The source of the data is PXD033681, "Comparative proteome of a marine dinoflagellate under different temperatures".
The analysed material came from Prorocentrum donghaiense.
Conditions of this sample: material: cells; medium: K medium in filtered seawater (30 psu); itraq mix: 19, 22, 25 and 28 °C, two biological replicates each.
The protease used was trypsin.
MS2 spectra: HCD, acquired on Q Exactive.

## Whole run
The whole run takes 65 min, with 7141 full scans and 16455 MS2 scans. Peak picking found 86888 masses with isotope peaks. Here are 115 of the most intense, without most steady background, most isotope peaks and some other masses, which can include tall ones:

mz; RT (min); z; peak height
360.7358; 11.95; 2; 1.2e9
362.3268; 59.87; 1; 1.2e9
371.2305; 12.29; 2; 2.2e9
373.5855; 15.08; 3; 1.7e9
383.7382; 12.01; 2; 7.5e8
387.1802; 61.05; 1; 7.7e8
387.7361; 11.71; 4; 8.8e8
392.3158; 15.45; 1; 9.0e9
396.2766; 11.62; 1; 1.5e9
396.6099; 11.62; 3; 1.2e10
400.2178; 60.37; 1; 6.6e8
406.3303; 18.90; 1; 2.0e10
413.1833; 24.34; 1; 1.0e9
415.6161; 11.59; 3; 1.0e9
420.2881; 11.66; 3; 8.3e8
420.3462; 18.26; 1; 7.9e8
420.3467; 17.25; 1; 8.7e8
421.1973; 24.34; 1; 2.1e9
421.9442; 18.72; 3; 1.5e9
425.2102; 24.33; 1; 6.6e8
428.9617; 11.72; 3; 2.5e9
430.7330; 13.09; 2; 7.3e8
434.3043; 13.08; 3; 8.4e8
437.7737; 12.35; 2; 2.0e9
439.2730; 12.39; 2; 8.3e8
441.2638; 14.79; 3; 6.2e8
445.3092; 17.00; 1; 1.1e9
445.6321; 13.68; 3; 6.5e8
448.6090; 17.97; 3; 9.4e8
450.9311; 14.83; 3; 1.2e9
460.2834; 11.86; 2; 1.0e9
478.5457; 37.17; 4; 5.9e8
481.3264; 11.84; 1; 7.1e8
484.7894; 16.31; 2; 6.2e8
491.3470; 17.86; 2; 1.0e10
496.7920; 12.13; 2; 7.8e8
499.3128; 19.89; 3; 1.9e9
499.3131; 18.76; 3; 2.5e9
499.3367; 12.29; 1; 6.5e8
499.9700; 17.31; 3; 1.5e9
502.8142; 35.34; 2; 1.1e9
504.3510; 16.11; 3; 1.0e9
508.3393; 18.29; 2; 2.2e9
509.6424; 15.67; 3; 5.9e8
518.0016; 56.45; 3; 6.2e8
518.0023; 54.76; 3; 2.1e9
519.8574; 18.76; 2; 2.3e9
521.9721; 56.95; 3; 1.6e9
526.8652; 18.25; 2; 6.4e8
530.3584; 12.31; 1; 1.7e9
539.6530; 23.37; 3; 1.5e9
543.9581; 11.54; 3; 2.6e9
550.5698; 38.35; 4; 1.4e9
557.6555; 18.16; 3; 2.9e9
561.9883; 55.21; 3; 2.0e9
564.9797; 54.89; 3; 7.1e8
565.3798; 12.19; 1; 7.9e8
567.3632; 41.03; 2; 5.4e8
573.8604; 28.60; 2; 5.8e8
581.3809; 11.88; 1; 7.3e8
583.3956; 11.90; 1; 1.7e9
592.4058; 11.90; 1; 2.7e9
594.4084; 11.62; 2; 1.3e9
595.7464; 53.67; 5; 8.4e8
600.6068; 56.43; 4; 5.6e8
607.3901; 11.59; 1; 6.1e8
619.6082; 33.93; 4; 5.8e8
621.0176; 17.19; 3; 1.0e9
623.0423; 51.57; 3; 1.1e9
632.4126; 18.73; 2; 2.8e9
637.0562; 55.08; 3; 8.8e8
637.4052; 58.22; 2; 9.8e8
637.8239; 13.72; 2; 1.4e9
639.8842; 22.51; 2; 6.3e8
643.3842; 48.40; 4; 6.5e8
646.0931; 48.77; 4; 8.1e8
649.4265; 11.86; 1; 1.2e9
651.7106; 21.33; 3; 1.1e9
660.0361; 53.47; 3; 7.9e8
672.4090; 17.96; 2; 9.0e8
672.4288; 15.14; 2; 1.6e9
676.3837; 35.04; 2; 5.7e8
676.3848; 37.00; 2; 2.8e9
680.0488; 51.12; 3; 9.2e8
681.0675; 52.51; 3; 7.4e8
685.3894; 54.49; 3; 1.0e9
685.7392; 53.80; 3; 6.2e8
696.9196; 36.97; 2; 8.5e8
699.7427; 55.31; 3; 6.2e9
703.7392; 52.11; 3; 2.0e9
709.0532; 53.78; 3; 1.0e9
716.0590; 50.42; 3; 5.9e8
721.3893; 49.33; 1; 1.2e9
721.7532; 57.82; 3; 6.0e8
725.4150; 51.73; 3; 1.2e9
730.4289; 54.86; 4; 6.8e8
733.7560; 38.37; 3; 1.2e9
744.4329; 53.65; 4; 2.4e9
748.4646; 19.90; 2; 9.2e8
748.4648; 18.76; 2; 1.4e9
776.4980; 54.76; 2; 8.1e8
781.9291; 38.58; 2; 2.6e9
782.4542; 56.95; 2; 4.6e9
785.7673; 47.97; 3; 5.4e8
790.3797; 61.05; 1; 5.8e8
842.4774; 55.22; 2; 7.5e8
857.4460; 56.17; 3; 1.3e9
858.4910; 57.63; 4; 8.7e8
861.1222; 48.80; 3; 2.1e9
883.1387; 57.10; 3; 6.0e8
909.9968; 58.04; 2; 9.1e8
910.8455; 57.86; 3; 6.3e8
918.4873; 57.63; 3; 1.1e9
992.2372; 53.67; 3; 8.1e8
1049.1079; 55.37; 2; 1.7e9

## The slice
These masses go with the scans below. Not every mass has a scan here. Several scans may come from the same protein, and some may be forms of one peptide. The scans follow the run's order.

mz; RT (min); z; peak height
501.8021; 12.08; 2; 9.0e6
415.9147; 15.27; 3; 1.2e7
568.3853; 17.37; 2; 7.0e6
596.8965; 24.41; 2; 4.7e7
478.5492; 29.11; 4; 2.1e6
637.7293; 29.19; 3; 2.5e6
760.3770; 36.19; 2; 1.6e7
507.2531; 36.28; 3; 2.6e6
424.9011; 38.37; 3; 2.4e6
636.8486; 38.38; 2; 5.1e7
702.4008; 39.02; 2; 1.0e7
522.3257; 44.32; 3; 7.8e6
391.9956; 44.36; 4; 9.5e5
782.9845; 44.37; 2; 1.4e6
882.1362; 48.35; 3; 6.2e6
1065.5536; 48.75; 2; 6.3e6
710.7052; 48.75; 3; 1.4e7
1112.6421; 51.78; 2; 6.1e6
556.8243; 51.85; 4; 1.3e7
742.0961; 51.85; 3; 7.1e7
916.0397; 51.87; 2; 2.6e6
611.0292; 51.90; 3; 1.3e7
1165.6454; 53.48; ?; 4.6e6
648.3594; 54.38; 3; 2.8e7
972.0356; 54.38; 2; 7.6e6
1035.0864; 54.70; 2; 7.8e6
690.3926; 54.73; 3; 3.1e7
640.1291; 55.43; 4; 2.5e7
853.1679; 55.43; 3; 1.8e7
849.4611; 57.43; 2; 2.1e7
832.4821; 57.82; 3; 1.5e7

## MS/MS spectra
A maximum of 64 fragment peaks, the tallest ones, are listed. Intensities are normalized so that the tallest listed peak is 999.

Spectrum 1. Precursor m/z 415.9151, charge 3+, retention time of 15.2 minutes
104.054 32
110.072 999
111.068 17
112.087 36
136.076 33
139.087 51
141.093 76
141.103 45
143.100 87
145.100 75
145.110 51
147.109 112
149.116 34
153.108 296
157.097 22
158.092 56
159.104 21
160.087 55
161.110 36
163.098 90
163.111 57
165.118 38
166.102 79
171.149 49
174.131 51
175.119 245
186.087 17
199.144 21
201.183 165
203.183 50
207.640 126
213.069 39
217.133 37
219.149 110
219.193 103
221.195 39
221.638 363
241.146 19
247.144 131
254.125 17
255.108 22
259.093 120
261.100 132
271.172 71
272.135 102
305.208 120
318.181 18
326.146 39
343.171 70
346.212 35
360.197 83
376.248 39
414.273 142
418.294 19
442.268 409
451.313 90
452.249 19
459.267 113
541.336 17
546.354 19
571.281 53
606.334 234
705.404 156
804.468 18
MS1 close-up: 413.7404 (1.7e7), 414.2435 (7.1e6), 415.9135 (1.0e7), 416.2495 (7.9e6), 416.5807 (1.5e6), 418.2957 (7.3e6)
Plausible peptides: {"(+304.21)-HVVFVANR": "high, 99%"}
Protein: 40S ribosomal protein S7 (PCOR1329_LOCUS21439, A0ABN9RNP8, Prorocentrum cordatum)
Annotated peaks: 110.072 (imm. H); 442.268 (b_1+); 221.638 (b_1++); 175.119 (y_1+); 606.334 (y_5+); 705.404 (y_6+); 414.273 (a_1+); 247.144 (int. VF); 459.267 (y_4+); 219.149 (int. VF-CO); 272.135 (y_2-NH3+); 360.197 (y_3+); 271.172 (b_2++); 343.171 (y_3-NH3+); 158.092 (y_1-NH3+); 171.149 (int. VV-CO); 112.087 (imm. R-NH3); 346.212 (int. VVF); 199.144 (int. VV); 318.181 (int. FVA); 804.468 (y_7+); 541.336 (b_2+); 186.087 (int. AN)

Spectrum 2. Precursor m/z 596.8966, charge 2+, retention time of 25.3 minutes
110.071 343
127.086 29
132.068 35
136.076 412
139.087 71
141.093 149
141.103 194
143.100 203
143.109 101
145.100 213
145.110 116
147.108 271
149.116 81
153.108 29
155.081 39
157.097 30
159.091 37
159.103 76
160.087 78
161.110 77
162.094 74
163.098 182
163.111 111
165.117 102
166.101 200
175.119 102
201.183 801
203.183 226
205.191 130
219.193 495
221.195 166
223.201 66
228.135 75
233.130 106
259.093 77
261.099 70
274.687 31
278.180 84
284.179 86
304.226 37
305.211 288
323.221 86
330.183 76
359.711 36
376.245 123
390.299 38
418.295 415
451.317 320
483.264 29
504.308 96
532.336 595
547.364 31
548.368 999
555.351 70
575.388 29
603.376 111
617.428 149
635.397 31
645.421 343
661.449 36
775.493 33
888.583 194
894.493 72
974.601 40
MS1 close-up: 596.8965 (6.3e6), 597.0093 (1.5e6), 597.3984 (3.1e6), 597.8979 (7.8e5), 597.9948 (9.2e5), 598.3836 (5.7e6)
Plausible peptides: none found

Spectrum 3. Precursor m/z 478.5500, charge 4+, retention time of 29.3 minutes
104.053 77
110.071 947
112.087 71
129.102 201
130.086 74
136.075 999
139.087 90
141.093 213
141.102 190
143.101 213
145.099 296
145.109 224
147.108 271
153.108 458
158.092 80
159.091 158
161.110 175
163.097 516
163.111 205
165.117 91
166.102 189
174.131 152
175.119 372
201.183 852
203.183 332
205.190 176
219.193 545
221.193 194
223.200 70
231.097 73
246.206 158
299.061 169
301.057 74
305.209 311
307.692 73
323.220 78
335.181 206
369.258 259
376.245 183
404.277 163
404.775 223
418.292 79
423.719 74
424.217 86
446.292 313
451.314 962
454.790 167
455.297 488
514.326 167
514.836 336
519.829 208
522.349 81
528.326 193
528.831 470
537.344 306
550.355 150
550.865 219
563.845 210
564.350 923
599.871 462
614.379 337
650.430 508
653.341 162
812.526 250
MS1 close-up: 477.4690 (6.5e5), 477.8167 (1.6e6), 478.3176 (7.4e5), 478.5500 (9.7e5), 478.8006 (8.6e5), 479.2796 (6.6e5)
Plausible peptides: {"(+304.21)-K(+304.21)ATFAAVYK(+304.21)": "high, 99%"}
Protein: 40S ribosomal protein S7 (PCOR1329_LOCUS21439, A0ABN9RNP8, Prorocentrum cordatum)
Annotated peaks: 136.075 (imm. Y); 451.314 (y_1+); 564.350 (b_5++); 455.297 (b_3++); 528.831 (b_4++); 599.871 (b_6++); 614.379 (y_2+); 446.292 (b_3-H2O++); 305.209 (whole tag); 369.258 (b_1++); 404.775 (b_2++); 519.829 (b_4-H2O++); 307.692 (y_2++)

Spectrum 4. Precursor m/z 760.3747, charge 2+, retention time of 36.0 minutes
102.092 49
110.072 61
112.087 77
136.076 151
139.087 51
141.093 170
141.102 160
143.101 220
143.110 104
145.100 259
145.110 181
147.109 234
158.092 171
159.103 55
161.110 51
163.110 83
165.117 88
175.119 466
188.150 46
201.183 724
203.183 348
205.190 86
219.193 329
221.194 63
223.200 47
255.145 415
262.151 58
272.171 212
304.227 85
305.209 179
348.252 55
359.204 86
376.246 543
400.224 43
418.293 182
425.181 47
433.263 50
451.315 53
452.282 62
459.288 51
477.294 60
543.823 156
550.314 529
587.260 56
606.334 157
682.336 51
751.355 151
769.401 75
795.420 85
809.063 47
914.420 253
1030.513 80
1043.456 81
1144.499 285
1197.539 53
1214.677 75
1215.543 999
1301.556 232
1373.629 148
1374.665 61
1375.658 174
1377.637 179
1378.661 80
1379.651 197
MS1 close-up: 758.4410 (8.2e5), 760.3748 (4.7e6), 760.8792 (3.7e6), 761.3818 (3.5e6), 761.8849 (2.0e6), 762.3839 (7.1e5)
Plausible peptides: {"(+304.21)-ATEYFNMSPR": "fairly high, 95%"}
Protein: Fanconi-associated nuclease (PCOR1329_LOCUS79465, A0ABN9XSQ4, Prorocentrum cordatum)
Annotated peaks: 376.246 (b_1+); 175.119 (y_1+); 255.145 (y_2-NH3+); 1144.499 (y_9+); 914.420 (y_7+); 272.171 (y_2+); 158.092 (y_1-NH3+); 606.334 (b_3+); 751.355 (y_6+); 136.076 (imm. Y); 359.204 (y_3+); 1043.456 (y_8+); 1030.513 (b_6+); 112.087 (imm. R-NH3); 769.401 (b_4+); 477.294 (b_2+); 587.260 (y_5-NH3+); 348.252 (a_1+); 459.288 (b_2-H2O+); 425.181 (int. YFN)

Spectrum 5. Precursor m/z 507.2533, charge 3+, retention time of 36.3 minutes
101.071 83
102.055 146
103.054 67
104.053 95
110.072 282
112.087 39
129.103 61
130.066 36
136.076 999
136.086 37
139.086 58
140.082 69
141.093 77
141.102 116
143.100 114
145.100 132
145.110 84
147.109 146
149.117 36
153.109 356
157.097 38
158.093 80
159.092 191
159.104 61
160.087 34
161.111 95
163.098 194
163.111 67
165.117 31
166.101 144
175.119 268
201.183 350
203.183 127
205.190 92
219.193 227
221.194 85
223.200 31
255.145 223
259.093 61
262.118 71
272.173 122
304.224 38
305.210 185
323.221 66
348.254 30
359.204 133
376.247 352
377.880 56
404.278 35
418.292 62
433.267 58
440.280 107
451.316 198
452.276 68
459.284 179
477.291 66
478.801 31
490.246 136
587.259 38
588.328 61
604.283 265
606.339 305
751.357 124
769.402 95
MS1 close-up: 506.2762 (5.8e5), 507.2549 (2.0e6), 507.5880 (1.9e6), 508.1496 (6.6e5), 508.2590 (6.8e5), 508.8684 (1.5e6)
The same neutral mass as scan 4, in a different charge state and at about the same time. The peaks in common include scan 4's b_1+, b_2+, b_3+, b_4+, y_1+, y_2+, y_3+ and y_6+.
Plausible peptides: {"(+304.21)-ATEYFNMSPR": "high, 99%"}
Protein: Fanconi-associated nuclease (PCOR1329_LOCUS79465, A0ABN9XSQ4, Prorocentrum cordatum)
Annotated peaks: 136.076 (imm. Y); 376.247 (b_1+); 606.339 (b_3+); 175.119 (y_1+); 604.283 (y_5+); 255.145 (y_2-NH3+); 305.210 (whole tag); 459.284 (b_2-H2O+); 102.055 (imm. E); 490.246 (y_4+); 359.204 (y_3+); 751.357 (y_6+); 272.173 (y_2+); 104.053 (imm. M); 769.402 (b_4+); 158.093 (y_1-NH3+); 262.118 (int. FN); 477.291 (b_2+); 588.328 (b_3-H2O+); 112.087 (imm. R-NH3); 587.259 (y_5-NH3+); 348.254 (a_1+)

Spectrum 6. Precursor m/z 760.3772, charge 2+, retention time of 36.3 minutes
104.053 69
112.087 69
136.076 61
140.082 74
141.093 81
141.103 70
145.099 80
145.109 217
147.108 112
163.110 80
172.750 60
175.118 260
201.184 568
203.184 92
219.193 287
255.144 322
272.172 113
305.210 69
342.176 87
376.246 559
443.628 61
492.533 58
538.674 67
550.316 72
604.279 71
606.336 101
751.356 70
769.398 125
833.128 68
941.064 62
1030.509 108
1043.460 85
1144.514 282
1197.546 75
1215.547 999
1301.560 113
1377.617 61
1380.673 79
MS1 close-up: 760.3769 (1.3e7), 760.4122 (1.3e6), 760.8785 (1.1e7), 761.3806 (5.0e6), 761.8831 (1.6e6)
The same neutral mass as scan 5, in a different charge state and at about the same time. Recurring here: that scan's b_1+, b_3+, b_4+, y_1+, y_2+, y_5+ and y_6+.
Plausible peptides: {"(+304.21)-ATEYFNMSPR": "high, 98%"}
Protein: Fanconi-associated nuclease (PCOR1329_LOCUS79465, A0ABN9XSQ4, Prorocentrum cordatum)
Annotated peaks: 376.246 (b_1+); 255.144 (y_2-NH3+); 1144.514 (y_9+); 175.118 (y_1+); 769.398 (b_4+); 272.172 (y_2+); 1030.509 (b_6+); 606.336 (b_3+); 342.176 (y_3-NH3+); 1043.460 (y_8+); 604.279 (y_5+); 751.356 (y_6+); 112.087 (imm. R-NH3); 104.053 (imm. M); 305.210 (whole tag); 136.076 (imm. Y)

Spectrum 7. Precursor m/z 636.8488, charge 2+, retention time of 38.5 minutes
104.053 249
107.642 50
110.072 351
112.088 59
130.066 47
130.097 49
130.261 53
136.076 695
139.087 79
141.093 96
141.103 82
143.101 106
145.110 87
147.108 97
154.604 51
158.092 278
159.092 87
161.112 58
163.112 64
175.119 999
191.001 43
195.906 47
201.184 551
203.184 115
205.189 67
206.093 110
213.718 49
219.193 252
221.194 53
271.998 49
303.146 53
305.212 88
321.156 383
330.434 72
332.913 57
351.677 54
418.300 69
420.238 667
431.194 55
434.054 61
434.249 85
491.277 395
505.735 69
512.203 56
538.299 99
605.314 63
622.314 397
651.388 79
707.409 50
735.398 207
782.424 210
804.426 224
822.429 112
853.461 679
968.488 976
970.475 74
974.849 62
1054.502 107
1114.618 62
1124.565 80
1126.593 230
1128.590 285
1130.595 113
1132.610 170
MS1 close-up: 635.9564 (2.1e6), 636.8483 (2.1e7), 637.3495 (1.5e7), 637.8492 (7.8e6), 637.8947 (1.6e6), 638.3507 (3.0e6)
Plausible peptides: {"(+304.21)-DAMISLYR": "high, 99%"}
Protein: Protein-tyrosine sulfotransferase (PCOR1329_LOCUS27619, A0ABN9SA66, Prorocentrum cordatum)
Annotated peaks: 175.119 (y_1+); 136.076 (imm. Y); 853.461 (y_7+); 420.238 (b_1+); 622.314 (b_3+); 491.277 (b_2+); 321.156 (y_2-NH3+); 158.092 (y_1-NH3+); 104.053 (imm. M); 804.426 (b_5-H2O+); 782.424 (y_6+); 735.398 (b_4+); 822.429 (b_5+); 538.299 (y_4+); 305.212 (whole tag); 651.388 (y_5+); 112.088 (imm. R-NH3); 707.409 (a_4+)

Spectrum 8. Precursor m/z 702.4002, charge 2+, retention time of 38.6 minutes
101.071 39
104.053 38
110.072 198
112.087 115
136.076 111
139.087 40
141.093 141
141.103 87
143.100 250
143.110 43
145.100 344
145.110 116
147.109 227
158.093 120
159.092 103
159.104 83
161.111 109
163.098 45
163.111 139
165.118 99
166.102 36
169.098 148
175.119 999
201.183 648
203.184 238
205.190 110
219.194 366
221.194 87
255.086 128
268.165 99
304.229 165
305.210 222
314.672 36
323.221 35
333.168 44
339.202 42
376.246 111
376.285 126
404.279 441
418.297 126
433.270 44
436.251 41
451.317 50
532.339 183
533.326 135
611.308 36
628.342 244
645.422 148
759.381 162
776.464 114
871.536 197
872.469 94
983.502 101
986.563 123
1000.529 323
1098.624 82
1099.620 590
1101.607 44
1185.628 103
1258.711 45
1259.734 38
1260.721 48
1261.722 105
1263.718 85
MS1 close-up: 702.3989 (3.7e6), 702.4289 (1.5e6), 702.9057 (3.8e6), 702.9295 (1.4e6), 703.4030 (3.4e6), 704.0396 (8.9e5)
Plausible peptides: {"(+304.21)-VQLMPAVADR": "medium, 70%"}
Protein: Phospholipase B-like (PCOR1329_LOCUS3117, A0ABN9PK79, Prorocentrum cordatum), if the peptide is right
Annotated peaks: 175.119 (y_1+); 404.279 (b_1+); 1000.529 (y_9+); 628.342 (y_6+); 305.210 (whole tag); 532.339 (b_2+); 759.381 (y_7+); 645.422 (b_3+); 376.285 (a_1+); 158.093 (y_1-NH3+); 112.087 (imm. R-NH3); 776.464 (b_4+); 983.502 (y_9-NH3+); 268.165 (int. PAV); 872.469 (y_8+); 339.202 (int. PAVA); 101.071 (imm. Q); 104.053 (imm. M); 314.672 (y_6++); 611.308 (y_6-NH3+)

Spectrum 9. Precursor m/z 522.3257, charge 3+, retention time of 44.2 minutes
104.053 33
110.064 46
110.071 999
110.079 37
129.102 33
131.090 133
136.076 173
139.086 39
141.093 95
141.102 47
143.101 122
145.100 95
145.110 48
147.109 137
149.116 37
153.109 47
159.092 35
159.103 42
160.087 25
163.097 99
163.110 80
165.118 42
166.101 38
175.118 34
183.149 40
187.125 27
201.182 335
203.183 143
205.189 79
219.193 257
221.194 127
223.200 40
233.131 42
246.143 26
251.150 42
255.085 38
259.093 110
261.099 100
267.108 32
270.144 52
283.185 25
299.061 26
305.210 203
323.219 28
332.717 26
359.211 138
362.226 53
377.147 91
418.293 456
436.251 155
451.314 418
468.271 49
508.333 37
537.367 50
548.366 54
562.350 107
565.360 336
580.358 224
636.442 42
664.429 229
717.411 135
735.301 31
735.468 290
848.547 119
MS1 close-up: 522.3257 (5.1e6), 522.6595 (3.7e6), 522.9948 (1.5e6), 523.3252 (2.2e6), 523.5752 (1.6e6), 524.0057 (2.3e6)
Plausible peptides: {"(+304.21)-LFVALHEK(+304.21)": "high, 99%"}
Protein: Uncharacterized protein (PCOR1329_LOCUS33998, A0ABN9SZ78, Prorocentrum cordatum)
Annotated peaks: 110.071 (imm. H); 418.293 (b_1+); 451.314 (y_1+); 565.360 (b_2+); 735.468 (b_4+); 664.429 (b_3+); 580.358 (y_2+); 305.210 (whole tag); 359.211 (y_3++); 717.411 (y_3+); 848.547 (b_5+); 562.350 (y_2-H2O+); 537.367 (a_2+); 251.150 (int. LH); 267.108 (int. HE)

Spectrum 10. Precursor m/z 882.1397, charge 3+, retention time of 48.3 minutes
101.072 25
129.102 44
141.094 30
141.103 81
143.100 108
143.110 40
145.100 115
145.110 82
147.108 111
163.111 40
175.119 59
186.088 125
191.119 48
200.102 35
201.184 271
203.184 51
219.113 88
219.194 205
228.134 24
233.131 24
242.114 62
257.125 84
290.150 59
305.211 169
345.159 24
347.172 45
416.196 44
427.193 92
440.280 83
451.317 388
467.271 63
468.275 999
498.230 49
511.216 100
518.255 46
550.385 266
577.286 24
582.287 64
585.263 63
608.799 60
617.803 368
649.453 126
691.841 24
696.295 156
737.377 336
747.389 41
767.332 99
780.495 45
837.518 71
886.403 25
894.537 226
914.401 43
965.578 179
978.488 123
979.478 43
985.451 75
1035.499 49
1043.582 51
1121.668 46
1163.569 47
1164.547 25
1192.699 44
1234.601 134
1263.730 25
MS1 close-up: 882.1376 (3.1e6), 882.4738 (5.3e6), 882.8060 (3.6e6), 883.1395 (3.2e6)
Plausible peptides: {"(+304.21)-YPGDPQGQAFSAGVAGGMVVK(+304.21)": "high, 99%"}
Protein: Peptidylprolyl isomerase (PCOR1329_LOCUS55891, A0ABN9V9Q5, Prorocentrum cordatum)
Annotated peaks: 468.275 (b_1+); 451.317 (y_1+); 737.377 (b_4+); 550.385 (y_2+); 894.537 (y_6+); 965.578 (y_7+); 305.211 (whole tag); 649.453 (y_3+); 186.088 (int. QG); 219.113 (int. AF); 257.125 (int. GQA); 440.280 (a_1+); 837.518 (y_5+); 191.119 (int. AF-CO); 1121.668 (y_9+); 347.172 (int. QAF); 780.495 (y_4+); 1192.699 (y_10+); 200.102 (int. QA); 101.072 (imm. Q); 345.159 (int. GGMV); 228.134 (int. AGV)

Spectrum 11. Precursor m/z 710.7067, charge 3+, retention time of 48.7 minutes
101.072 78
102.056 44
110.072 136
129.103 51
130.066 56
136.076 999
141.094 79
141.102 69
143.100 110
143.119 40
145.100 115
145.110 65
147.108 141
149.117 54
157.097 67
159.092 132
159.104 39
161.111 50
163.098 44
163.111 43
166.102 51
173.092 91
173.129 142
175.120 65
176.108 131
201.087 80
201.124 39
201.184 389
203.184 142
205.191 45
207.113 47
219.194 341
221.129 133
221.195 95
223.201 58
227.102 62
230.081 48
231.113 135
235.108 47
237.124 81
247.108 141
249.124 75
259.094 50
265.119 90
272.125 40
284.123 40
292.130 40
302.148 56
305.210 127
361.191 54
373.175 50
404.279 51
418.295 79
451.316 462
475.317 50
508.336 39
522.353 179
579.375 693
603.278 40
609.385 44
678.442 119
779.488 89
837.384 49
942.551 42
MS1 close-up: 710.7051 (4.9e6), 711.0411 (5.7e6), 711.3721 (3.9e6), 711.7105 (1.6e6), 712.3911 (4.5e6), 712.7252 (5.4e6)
Plausible peptides: {"FTAEATYAYGIYTVGAK(+304.21)": "fairly high, 90%"}
Protein: Uncharacterized protein (PCOR1329_LOCUS66673, A0ABN9WET5, Prorocentrum cordatum)
Annotated peaks: 136.076 (imm. Y); 579.375 (y_3+); 451.316 (y_1+); 522.353 (y_2+); 173.129 (int. TV-CO); 247.108 (int. TY-H2O); 231.113 (b_2-H2O+); 221.129 (a_2+); 305.210 (whole tag); 678.442 (y_4+); 173.092 (int. TA); 265.119 (int. TY); 779.488 (y_5+); 237.124 (int. TY-CO); 201.087 (int. AE); 249.124 (b_2+); 157.097 (int. VG); 302.148 (b_3-H2O+); 129.103 (int. VG-CO); 235.108 (int. YA); 207.113 (int. YA-CO); 102.056 (imm. E); 942.551 (y_6+); 292.130 (int. AYG); 603.278 (b_6-H2O+); 272.125 (int. AEA); 201.124 (int. TV)

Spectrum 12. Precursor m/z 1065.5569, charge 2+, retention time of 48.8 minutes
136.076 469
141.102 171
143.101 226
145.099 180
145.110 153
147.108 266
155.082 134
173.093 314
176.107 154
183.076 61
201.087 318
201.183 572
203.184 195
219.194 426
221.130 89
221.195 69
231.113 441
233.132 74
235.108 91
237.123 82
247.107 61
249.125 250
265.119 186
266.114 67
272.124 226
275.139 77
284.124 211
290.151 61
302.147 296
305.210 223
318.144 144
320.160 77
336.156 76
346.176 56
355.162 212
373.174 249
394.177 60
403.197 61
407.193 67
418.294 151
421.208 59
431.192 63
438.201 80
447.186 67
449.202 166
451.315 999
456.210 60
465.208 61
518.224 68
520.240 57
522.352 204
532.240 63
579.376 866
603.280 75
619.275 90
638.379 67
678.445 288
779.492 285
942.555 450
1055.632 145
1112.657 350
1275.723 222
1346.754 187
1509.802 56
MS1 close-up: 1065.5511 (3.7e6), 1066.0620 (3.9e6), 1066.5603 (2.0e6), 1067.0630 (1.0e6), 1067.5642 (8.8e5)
The same neutral mass as scan 11, at another charge and at about the same time. Shared peaks include scan 11's b_2+, y_1+, y_2+, y_3+, y_4+, y_5+ and y_6+.
Plausible peptides: {"FTAEATYAYGIYTVGAK(+304.21)": "high, 99%"}
Protein: Uncharacterized protein (PCOR1329_LOCUS66673, A0ABN9WET5, Prorocentrum cordatum)
Annotated peaks: 451.315 (y_1+); 579.376 (y_3+); 136.076 (imm. Y); 942.555 (y_6+); 231.113 (b_2-H2O+); 1112.657 (y_8+); 201.087 (int. AE); 173.093 (int. TA); 302.147 (b_3-H2O+); 678.445 (y_4+); 779.492 (y_5+); 249.125 (b_2+); 373.174 (int. TAEA); 272.124 (int. AEA); 305.210 (whole tag); 1275.723 (y_9+); 522.352 (y_2+); 1346.754 (y_10+); 265.119 (int. TY); 449.202 (b_4+); 1055.632 (y_7+); 318.144 (int. ATY-H2O); 155.082 (int. TA-H2O); 235.108 (int. YA); 221.130 (a_2+); 237.123 (int. TY-CO); 320.160 (b_3+); 336.156 (int. ATY); 603.280 (b_6-H2O+); 407.193 (int. ATYA); 431.192 (b_4-H2O+); 183.076 (int. AE-H2O); 247.107 (int. TY-H2O); 421.208 (a_4+); 520.240 (b_5+)

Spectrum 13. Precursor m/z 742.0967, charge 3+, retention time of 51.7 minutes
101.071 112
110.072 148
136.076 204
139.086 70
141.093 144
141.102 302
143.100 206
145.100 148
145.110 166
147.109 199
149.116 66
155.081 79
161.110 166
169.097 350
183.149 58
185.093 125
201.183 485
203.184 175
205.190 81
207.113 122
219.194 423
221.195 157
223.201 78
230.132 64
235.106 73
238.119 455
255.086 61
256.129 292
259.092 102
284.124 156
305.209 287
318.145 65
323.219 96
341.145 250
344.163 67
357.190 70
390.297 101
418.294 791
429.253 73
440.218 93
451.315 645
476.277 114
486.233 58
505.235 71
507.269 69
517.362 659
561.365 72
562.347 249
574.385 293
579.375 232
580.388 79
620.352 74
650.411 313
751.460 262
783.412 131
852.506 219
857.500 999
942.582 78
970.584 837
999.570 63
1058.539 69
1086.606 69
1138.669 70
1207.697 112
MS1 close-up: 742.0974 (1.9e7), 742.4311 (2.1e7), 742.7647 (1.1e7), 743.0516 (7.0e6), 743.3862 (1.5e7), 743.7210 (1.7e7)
Plausible peptides: {"(+304.21)-LVGPADLPASFTTAQK(+304.21)": "high, 99%"}
Protein: Uncharacterized protein (PCOR1329_LOCUS34931, A0ABN9T2K6, Prorocentrum cordatum)
Annotated peaks: 857.500 (b_6+); 970.584 (b_7+); 418.294 (b_1+); 517.362 (b_2+); 451.315 (y_1+); 238.119 (int. PAS-H2O); 169.097 (int. PA); 650.411 (y_3+); 141.102 (int. PA-CO); 574.385 (b_3+); 256.129 (int. PAS); 305.209 (whole tag); 751.460 (y_4+); 341.145 (int. GPAD); 562.347 (y_2-NH3+); 579.375 (y_2+); 852.506 (y_5+); 284.124 (int. PAD); 207.113 (int. SF-CO); 101.071 (imm. Q); 1207.697 (b_10-H2O+); 390.297 (a_1+); 155.081 (int. GP); 235.106 (int. SF); 561.365 (y_2-H2O+); 1138.669 (b_9+); 1086.606 (y_7+); 999.570 (y_6+)

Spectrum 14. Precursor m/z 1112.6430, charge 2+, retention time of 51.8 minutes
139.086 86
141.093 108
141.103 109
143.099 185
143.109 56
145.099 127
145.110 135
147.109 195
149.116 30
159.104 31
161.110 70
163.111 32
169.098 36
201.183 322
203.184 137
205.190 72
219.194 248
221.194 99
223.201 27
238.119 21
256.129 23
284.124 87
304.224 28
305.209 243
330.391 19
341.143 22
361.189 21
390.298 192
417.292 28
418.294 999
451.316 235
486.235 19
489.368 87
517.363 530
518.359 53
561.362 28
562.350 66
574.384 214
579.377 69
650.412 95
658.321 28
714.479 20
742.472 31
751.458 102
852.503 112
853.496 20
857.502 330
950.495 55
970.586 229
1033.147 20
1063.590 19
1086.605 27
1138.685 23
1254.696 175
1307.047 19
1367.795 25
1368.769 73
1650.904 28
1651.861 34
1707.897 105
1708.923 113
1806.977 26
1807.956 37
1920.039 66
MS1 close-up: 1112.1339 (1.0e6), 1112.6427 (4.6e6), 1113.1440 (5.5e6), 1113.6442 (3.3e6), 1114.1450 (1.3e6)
The same neutral mass as scan 13, at another charge and at about the same time. Shared peaks include that scan's b_7+, b_9+, y_1+, y_2+, y_3+, y_4+, y_5+ and y_7+.
Plausible peptides: {"(+304.21)-LVGPADLPASFTTAQK(+304.21)": "high, 99%"}
Protein: Uncharacterized protein (PCOR1329_LOCUS34931, A0ABN9T2K6, Prorocentrum cordatum)
Annotated peaks: 418.294 (b_1+); 517.363 (b_2+); 857.502 (b_6+); 305.209 (whole tag); 451.316 (y_1+); 970.586 (b_7+); 574.384 (b_3+); 390.298 (a_1+); 1254.696 (y_9+); 852.503 (y_5+); 141.103 (int. PA-CO); 1707.897 (y_14+); 751.458 (y_4+); 650.412 (y_3+); 284.124 (int. PAD); 489.368 (a_2+); 579.377 (y_2+); 562.350 (y_2-NH3+); 169.098 (int. PA); 742.472 (b_5+); 1650.904 (y_13+); 561.362 (y_2-H2O+); 1086.605 (y_7+); 1806.977 (y_15+); 1367.795 (y_10+); 1138.685 (b_9+); 256.129 (int. PAS); 341.143 (int. GPAD); 238.119 (int. PAS-H2O); 714.479 (a_5+)

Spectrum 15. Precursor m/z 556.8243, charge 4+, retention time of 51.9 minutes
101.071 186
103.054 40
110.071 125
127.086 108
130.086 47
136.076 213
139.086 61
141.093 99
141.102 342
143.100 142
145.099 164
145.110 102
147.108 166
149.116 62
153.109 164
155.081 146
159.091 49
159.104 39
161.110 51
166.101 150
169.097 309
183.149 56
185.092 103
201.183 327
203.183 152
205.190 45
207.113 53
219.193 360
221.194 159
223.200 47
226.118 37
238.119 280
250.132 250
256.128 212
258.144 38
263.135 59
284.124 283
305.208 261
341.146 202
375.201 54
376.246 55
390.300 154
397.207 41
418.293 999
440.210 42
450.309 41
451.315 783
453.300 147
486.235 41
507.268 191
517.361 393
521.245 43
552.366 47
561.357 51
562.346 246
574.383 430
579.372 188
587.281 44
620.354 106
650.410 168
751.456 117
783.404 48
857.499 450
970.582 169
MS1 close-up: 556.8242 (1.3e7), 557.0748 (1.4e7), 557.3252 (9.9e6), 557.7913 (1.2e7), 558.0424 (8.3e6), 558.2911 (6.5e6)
Same neutral mass as scan 13, at another charge and at about the same time. The peaks in common include scan 13's b_2+, b_3+, b_6+, b_7+, y_1+, y_2+, y_3+ and y_4+.
Plausible peptides: {"(+304.21)-LVGPADLPASFTTAQK(+304.21)": "high, 99%"}
Protein: Uncharacterized protein (PCOR1329_LOCUS34931, A0ABN9T2K6, Prorocentrum cordatum)
Annotated peaks: 418.293 (b_1+); 451.315 (y_1+); 857.499 (b_6+); 574.383 (b_3+); 517.361 (b_2+); 284.124 (int. PAD); 238.119 (int. PAS-H2O); 305.208 (whole tag); 562.346 (y_2-NH3+); 256.128 (int. PAS); 579.372 (y_2+); 101.071 (imm. Q); 970.582 (b_7+); 650.410 (y_3+); 390.300 (a_1+); 751.456 (y_4+); 397.207 (int. PADL); 226.118 (int. GPA)

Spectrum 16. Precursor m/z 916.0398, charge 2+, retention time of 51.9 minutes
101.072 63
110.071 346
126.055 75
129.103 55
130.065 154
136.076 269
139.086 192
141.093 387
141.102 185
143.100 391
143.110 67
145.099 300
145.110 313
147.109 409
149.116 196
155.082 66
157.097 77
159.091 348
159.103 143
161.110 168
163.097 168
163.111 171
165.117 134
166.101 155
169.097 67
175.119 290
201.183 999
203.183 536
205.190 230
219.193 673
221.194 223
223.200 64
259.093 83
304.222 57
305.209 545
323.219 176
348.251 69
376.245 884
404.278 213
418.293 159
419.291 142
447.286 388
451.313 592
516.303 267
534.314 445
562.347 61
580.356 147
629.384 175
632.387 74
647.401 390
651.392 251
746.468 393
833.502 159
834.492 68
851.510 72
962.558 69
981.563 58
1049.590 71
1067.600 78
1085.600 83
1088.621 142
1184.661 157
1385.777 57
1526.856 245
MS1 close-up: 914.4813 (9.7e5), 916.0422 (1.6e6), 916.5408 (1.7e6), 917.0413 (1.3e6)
Plausible peptides: {"(+304.21)-AASIVSFSIAEK(+304.21)": "high, 99%"}
Protein: PCI domain-containing protein (PCOR1329_LOCUS43059, A0ABN9TZS1, Prorocentrum cordatum)
Annotated peaks: 376.245 (b_1+); 451.313 (y_1+); 305.209 (whole tag); 534.314 (b_3+); 746.468 (b_5+); 647.401 (b_4+); 447.286 (b_2+); 516.303 (b_3-H2O+); 651.392 (y_3+); 629.384 (b_4-H2O+); 833.502 (b_6+); 1184.661 (y_8+); 580.356 (y_2+); 419.291 (a_2+); 1085.600 (y_7+); 1067.600 (b_8+); 851.510 (y_5+); 1049.590 (b_8-H2O+); 962.558 (b_7-H2O+); 348.251 (a_1+); 834.492 (y_5-NH3+); 562.347 (y_2-H2O+); 981.563 (y_6-NH3+)

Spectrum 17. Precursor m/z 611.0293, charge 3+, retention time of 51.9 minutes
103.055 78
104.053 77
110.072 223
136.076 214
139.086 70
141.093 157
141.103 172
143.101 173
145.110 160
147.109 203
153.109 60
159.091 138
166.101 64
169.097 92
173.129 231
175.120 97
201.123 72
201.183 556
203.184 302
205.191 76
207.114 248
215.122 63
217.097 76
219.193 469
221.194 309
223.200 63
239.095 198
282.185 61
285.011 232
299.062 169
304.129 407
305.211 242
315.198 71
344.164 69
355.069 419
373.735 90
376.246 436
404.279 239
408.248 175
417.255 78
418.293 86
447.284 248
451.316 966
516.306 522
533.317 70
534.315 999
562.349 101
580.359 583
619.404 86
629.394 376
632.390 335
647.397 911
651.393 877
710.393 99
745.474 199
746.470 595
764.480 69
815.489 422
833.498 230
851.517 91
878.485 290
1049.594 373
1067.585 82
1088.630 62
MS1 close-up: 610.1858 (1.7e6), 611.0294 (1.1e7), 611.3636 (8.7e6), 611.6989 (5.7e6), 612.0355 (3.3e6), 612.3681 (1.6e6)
Same neutral mass as scan 16, in a different charge state and at about the same time. Shared peaks include scan 16's b_4+, b_5+, b_6+, b_8+, y_1+, y_2+, y_3+ and y_5+.
Plausible peptides: {"(+304.21)-AASIVSFSIAEK(+304.21)": "high, 99%"}
Protein: PCI domain-containing protein (PCOR1329_LOCUS43059, A0ABN9TZS1, Prorocentrum cordatum)
Annotated peaks: 534.315 (b_3+); 451.316 (y_1+); 647.397 (b_4+); 651.393 (y_3+); 746.470 (b_5+); 580.359 (y_2+); 516.306 (b_3-H2O+); 376.246 (b_1+); 815.489 (b_6-H2O+); 629.394 (b_4-H2O+); 1049.594 (b_8-H2O+); 447.284 (b_2+); 305.211 (whole tag); 173.129 (int. SI-CO); 833.498 (b_6+); 562.349 (y_2-H2O+); 851.517 (y_5+); 373.735 (y_4-H2O++); 619.404 (a_4+); 1067.585 (b_8+); 417.255 (y_5-H2O++); 201.123 (int. SI); 764.480 (y_4+)

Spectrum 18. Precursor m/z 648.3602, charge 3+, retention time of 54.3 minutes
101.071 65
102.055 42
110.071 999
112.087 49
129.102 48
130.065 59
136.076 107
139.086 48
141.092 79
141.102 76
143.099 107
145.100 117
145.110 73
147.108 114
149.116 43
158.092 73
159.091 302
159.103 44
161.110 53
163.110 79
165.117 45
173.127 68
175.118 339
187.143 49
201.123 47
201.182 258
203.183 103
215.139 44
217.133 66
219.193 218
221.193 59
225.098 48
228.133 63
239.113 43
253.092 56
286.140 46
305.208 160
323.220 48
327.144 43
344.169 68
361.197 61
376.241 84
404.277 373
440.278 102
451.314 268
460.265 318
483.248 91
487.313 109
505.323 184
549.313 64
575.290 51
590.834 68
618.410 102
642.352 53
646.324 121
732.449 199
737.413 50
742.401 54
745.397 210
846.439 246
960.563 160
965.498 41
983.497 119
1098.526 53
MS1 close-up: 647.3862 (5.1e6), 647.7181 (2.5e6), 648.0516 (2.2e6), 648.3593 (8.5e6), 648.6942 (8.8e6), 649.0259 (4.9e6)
Plausible peptides: {"(+304.21)-VTLNLDHTVADVWR": "high, 99%"}
Protein: UBX domain-containing protein (PCOR1329_LOCUS31704, A0ABN9SQS8, Prorocentrum cordatum)
Annotated peaks: 110.071 (imm. H); 404.277 (b_1+); 175.118 (y_1+); 460.265 (y_3+); 159.091 (imm. W); 846.439 (y_7+); 745.397 (y_6+); 732.449 (b_4+); 505.323 (b_2+); 960.563 (b_6+); 305.208 (whole tag); 646.324 (y_5+); 983.497 (y_8+); 487.313 (b_2-H2O+); 618.410 (b_3+); 483.248 (y_8-H2O++); 158.092 (y_1-NH3+); 344.169 (y_2-NH3+); 173.127 (int. TV-CO); 590.834 (b_8-H2O++); 549.313 (b_7++); 228.133 (int. LN); 361.197 (y_2+); 253.092 (int. DH); 742.401 (b_11++); 642.352 (prec-H2O+++); 1098.526 (y_9+); 575.290 (y_4+); 187.143 (int. TL-CO); 112.087 (imm. R-NH3); 225.098 (int. DH-CO); 201.123 (int. TV); 286.140 (int. VAD); 215.139 (int. TL); 239.113 (int. HT); 965.498 (y_8-H2O+)

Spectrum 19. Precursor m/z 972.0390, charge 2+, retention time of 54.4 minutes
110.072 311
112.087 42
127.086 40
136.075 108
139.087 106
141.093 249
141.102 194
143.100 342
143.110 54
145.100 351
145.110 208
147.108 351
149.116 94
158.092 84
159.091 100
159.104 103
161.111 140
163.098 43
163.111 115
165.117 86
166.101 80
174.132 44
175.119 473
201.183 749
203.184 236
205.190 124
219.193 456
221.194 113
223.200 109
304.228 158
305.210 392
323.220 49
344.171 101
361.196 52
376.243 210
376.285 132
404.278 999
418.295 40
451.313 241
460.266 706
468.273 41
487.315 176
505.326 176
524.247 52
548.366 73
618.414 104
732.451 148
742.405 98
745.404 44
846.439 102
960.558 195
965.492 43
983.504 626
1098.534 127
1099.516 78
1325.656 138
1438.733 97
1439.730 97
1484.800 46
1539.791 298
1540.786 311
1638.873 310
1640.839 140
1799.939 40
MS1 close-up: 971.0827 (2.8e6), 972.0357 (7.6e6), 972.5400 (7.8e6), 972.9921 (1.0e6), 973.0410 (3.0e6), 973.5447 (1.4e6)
Same neutral mass as scan 18, at another charge and at about the same time. Recurring here: that scan's b_11++, y_1+, y_2+, y_3+, y_6+, y_7+, y_8+ and y_9+.
Plausible peptides: {"(+304.21)-VTLNLDHTVADVWR": "high, 99%"}
Protein: UBX domain-containing protein (PCOR1329_LOCUS31704, A0ABN9SQS8, Prorocentrum cordatum)
Annotated peaks: 404.278 (b_1+); 460.266 (y_3+); 983.504 (y_8+); 175.119 (y_1+); 305.210 (whole tag); 110.072 (imm. H); 1540.786 (y_13+ 13C); 1539.791 (y_13+); 960.558 (b_6+); 487.315 (b_2-H2O+); 505.326 (b_2+); 732.451 (b_4+); 1325.656 (y_11+); 376.285 (a_1+); 1098.534 (y_9+); 618.414 (b_3+); 846.439 (y_7+); 344.171 (y_2-NH3+); 159.091 (imm. W); 742.405 (b_11++); 1439.730 (y_12+ 13C); 1438.733 (y_12+); 158.092 (y_1-NH3+); 361.196 (y_2+); 745.404 (y_6+); 965.492 (y_8-H2O+); 112.087 (imm. R-NH3)

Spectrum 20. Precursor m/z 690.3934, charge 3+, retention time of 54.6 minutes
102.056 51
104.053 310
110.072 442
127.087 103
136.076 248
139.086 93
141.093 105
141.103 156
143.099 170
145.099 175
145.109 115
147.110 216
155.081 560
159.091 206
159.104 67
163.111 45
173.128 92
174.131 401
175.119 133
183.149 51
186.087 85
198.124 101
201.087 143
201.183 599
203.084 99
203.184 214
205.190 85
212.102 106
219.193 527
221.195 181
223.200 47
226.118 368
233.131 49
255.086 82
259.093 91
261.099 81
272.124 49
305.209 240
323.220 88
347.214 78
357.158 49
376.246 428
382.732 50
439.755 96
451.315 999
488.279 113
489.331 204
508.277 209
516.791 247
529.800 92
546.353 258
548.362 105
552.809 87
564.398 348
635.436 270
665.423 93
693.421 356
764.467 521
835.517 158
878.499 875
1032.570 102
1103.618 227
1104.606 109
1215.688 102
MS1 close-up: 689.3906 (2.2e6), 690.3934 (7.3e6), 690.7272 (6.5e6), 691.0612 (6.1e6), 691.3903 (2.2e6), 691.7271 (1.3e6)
Plausible peptides: {"(+304.21)-ALGFANPGAMAEAIK(+304.21)": "high, 99%"}
Protein: arginine--tRNA ligase (PCOR1329_LOCUS47273, A0ABN9UCA8, Prorocentrum cordatum)
Annotated peaks: 451.315 (y_1+); 878.499 (b_6+); 764.467 (b_5+); 376.246 (b_1+); 226.118 (int. PGA); 693.421 (b_4+); 564.398 (y_2+); 104.053 (imm. M); 635.436 (y_3+); 546.353 (b_3+); 305.209 (whole tag); 1103.618 (b_9+); 489.331 (b_2+); 835.517 (y_5+); 1032.570 (b_8+); 665.423 (a_4+); 102.056 (imm. E); 357.158 (int. PGAM); 272.124 (int. AEA)

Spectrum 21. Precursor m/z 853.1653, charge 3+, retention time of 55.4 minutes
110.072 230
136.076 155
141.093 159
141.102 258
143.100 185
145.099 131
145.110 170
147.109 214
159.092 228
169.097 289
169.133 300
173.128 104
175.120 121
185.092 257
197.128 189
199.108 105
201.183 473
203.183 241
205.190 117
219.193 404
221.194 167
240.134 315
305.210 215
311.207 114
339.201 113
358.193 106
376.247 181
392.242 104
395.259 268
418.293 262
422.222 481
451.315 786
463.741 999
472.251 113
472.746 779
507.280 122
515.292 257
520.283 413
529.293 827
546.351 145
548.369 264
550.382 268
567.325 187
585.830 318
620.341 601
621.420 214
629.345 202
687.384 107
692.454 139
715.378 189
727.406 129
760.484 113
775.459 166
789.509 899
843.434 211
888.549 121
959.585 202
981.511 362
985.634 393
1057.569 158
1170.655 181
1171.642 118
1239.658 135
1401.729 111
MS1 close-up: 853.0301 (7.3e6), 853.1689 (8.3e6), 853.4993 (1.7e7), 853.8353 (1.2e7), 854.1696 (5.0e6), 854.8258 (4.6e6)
Plausible peptides: {"(+304.21)-SHWQTLLSLTTPVPAAVK(+304.21)": "high, 99%"}
Protein: Uncharacterized protein (PCOR1329_LOCUS10214, A0ABN9QAG4, Prorocentrum cordatum)
Annotated peaks: 463.741 (b_5-H2O++); 789.509 (y_5+); 529.293 (b_6++); 451.315 (y_1+); 472.746 (b_5++); 620.341 (b_8-H2O++); 422.222 (b_4++); 520.283 (b_6-H2O++); 985.634 (y_7+); 585.830 (b_7++); 240.134 (int. PAA); 169.133 (int. PV-CO); 169.097 (int. PA); 395.259 (y_5++); 550.382 (y_2+); 141.102 (int. PA-CO); 110.072 (imm. H); 159.092 (imm. W); 305.210 (whole tag); 621.420 (y_3+); 843.434 (b_4+); 629.345 (b_8++); 197.128 (int. PV); 715.378 (b_3+); 1170.655 (b_7+); 1057.569 (b_6+); 692.454 (y_4+); 1239.658 (b_8-H2O+); 727.406 (b_10-H2O++); 339.201 (int. VPAA); 687.384 (a_3+); 358.193 (b_3++); 199.108 (int. TP); 392.242 (b_1+)

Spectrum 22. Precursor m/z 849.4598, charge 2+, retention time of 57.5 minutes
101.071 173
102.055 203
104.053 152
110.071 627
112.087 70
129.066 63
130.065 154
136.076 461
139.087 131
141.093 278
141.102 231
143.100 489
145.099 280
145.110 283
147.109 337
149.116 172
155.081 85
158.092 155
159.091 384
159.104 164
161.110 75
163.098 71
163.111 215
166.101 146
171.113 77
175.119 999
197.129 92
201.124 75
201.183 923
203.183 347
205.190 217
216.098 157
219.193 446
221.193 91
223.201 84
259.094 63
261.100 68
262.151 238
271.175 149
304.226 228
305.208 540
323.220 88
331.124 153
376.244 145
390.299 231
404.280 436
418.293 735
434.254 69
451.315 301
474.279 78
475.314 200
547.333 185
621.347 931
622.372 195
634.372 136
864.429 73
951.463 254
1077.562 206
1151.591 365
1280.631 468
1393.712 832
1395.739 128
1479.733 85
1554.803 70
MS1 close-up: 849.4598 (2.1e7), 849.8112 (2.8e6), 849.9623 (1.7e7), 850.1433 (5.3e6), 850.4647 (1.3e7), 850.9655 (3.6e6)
Plausible peptides: {"(+304.21)-IESISQDFWLR": "high, 99%"}
Protein: Uncharacterized protein (PCOR1329_LOCUS65953, A0ABN9WG47, Prorocentrum cordatum)
Annotated peaks: 175.119 (y_1+); 621.347 (y_4+); 1393.712 (b_9-NH3+); 418.293 (b_1+); 1280.631 (y_10+); 159.091 (imm. W); 1151.591 (y_9+); 951.463 (y_7+); 390.299 (a_1+); 1077.562 (b_7+); 102.055 (imm. E); 547.333 (b_2+); 101.071 (imm. Q); 158.092 (y_1-NH3+); 331.124 (int. SQD); 271.175 (y_2-NH3+); 634.372 (b_3+); 474.279 (y_3+); 864.429 (y_6+); 112.087 (imm. R-NH3)

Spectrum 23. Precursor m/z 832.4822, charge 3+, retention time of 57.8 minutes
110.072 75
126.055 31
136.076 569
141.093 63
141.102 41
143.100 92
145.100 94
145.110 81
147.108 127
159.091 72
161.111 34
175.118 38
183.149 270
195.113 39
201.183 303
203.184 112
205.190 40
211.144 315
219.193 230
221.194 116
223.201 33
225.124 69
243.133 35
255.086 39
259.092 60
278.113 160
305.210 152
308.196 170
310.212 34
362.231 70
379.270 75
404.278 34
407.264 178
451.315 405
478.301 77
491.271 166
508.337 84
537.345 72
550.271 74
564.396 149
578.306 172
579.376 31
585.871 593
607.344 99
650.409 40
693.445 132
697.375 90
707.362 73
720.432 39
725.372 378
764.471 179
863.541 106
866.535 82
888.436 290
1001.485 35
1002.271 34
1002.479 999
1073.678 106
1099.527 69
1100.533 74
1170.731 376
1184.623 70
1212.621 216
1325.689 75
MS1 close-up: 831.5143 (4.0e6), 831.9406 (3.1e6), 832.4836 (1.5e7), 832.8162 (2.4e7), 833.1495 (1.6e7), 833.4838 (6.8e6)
Plausible peptides: {"(+304.21)-GESFYNPLIPPLVAELK(+304.21)": "high, 99%"}
Protein: arginine--tRNA ligase (PCOR1329_LOCUS47273, A0ABN9UCA8, Prorocentrum cordatum)
Annotated peaks: 1002.479 (b_6+); 585.871 (y_8++); 136.076 (imm. Y); 451.315 (y_1+); 725.372 (b_4+); 1170.731 (y_8+); 211.144 (int. PL); 888.436 (b_5+); 183.149 (int. PL-CO); 1212.621 (b_8+); 764.471 (y_4+); 407.264 (int. PPLV); 578.306 (b_3+); 308.196 (int. IPP); 491.271 (b_2+); 278.113 (int. YN); 305.210 (whole tag); 564.396 (y_2+); 693.445 (y_3+); 863.541 (y_5+); 1073.678 (y_7+); 607.344 (int. PPLVAE); 697.375 (a_4+); 478.301 (int. PPLVA); 1325.689 (b_9+); 1100.533 (b_7+ 13C); 707.362 (b_4-H2O+); 537.345 (y_7++); 362.231 (b_1+); 1184.623 (a_8+); 225.124 (int. EL-H2O); 1099.527 (b_7+); 195.113 (int. PP); 243.133 (int. EL); 310.212 (int. PLV)

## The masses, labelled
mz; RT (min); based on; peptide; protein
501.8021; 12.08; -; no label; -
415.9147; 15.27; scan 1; (+304.21)-HVVFVANR; 40S ribosomal protein S7 (A0ABN9RNP8)
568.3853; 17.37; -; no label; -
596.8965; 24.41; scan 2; no label; -
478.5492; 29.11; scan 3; (+304.21)-K(+304.21)ATFAAVYK(+304.21); 40S ribosomal protein S7 (A0ABN9RNP8)
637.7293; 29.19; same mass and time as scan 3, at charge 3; (+304.21)-K(+304.21)ATFAAVYK(+304.21); 40S ribosomal protein S7 (A0ABN9RNP8)
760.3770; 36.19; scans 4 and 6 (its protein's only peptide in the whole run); (+304.21)-ATEYFNMSPR; Fanconi-associated nuclease (A0ABN9XSQ4) (rests on one peptide)
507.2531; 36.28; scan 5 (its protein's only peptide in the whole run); (+304.21)-ATEYFNMSPR; Fanconi-associated nuclease (A0ABN9XSQ4) (rests on one peptide)
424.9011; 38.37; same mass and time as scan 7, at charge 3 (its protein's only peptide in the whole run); (+304.21)-DAMISLYR; Protein-tyrosine sulfotransferase (A0ABN9SA66) (rests on one peptide)
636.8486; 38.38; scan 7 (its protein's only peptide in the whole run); (+304.21)-DAMISLYR; Protein-tyrosine sulfotransferase (A0ABN9SA66) (rests on one peptide)
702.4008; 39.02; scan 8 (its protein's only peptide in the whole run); (+304.21)-VQLMPAVADR (uncertain); Phospholipase B-like (A0ABN9PK79), if the peptide is right (rests on one peptide)
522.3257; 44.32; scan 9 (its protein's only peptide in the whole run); (+304.21)-LFVALHEK(+304.21); Uncharacterized protein (A0ABN9SZ78) (rests on one peptide)
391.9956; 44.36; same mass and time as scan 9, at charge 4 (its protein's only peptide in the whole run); (+304.21)-LFVALHEK(+304.21); Uncharacterized protein (A0ABN9SZ78) (rests on one peptide)
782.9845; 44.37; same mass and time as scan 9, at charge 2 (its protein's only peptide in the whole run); (+304.21)-LFVALHEK(+304.21); Uncharacterized protein (A0ABN9SZ78) (rests on one peptide)
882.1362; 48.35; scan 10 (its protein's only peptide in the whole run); (+304.21)-YPGDPQGQAFSAGVAGGMVVK(+304.21); Peptidylprolyl isomerase (A0ABN9V9Q5) (rests on one peptide)
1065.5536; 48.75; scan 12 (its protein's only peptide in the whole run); FTAEATYAYGIYTVGAK(+304.21); Uncharacterized protein (A0ABN9WET5) (rests on one peptide)
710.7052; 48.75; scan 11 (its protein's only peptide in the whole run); FTAEATYAYGIYTVGAK(+304.21); Uncharacterized protein (A0ABN9WET5) (rests on one peptide)
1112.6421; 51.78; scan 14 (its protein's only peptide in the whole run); (+304.21)-LVGPADLPASFTTAQK(+304.21); Uncharacterized protein (A0ABN9T2K6) (rests on one peptide)
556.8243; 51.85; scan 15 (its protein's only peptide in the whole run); (+304.21)-LVGPADLPASFTTAQK(+304.21); Uncharacterized protein (A0ABN9T2K6) (rests on one peptide)
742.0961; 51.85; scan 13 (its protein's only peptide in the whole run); (+304.21)-LVGPADLPASFTTAQK(+304.21); Uncharacterized protein (A0ABN9T2K6) (rests on one peptide)
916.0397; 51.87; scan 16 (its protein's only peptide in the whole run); (+304.21)-AASIVSFSIAEK(+304.21); PCI domain-containing protein (A0ABN9TZS1) (rests on one peptide)
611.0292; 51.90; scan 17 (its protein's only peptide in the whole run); (+304.21)-AASIVSFSIAEK(+304.21); PCI domain-containing protein (A0ABN9TZS1) (rests on one peptide)
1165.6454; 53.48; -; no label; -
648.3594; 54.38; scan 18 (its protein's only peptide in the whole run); (+304.21)-VTLNLDHTVADVWR; UBX domain-containing protein (A0ABN9SQS8) (rests on one peptide)
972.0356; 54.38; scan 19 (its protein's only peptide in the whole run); (+304.21)-VTLNLDHTVADVWR; UBX domain-containing protein (A0ABN9SQS8) (rests on one peptide)
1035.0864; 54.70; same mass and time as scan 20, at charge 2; (+304.21)-ALGFANPGAMAEAIK(+304.21); arginine--tRNA ligase (A0ABN9UCA8)
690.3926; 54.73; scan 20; (+304.21)-ALGFANPGAMAEAIK(+304.21); arginine--tRNA ligase (A0ABN9UCA8)
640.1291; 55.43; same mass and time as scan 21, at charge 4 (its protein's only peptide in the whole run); (+304.21)-SHWQTLLSLTTPVPAAVK(+304.21); Uncharacterized protein (A0ABN9QAG4) (rests on one peptide)
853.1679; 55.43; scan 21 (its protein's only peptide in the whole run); (+304.21)-SHWQTLLSLTTPVPAAVK(+304.21); Uncharacterized protein (A0ABN9QAG4) (rests on one peptide)
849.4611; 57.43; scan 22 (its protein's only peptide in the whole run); (+304.21)-IESISQDFWLR; Uncharacterized protein (A0ABN9WG47) (rests on one peptide)
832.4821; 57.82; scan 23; (+304.21)-GESFYNPLIPPLVAELK(+304.21); arginine--tRNA ligase (A0ABN9UCA8)

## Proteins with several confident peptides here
- Scans 1 and 3: 2 peptides of 40S ribosomal protein S7 (PCOR1329_LOCUS21439, A0ABN9RNP8, Prorocentrum cordatum). These scans cover residues 115-122 and 193-201 of its 208 residues.
- Scans 20 and 23: 2 peptides of arginine--tRNA ligase (PCOR1329_LOCUS47273, A0ABN9UCA8, Prorocentrum cordatum). These scans cover residues 57-71 and 262-278 of its 588 residues.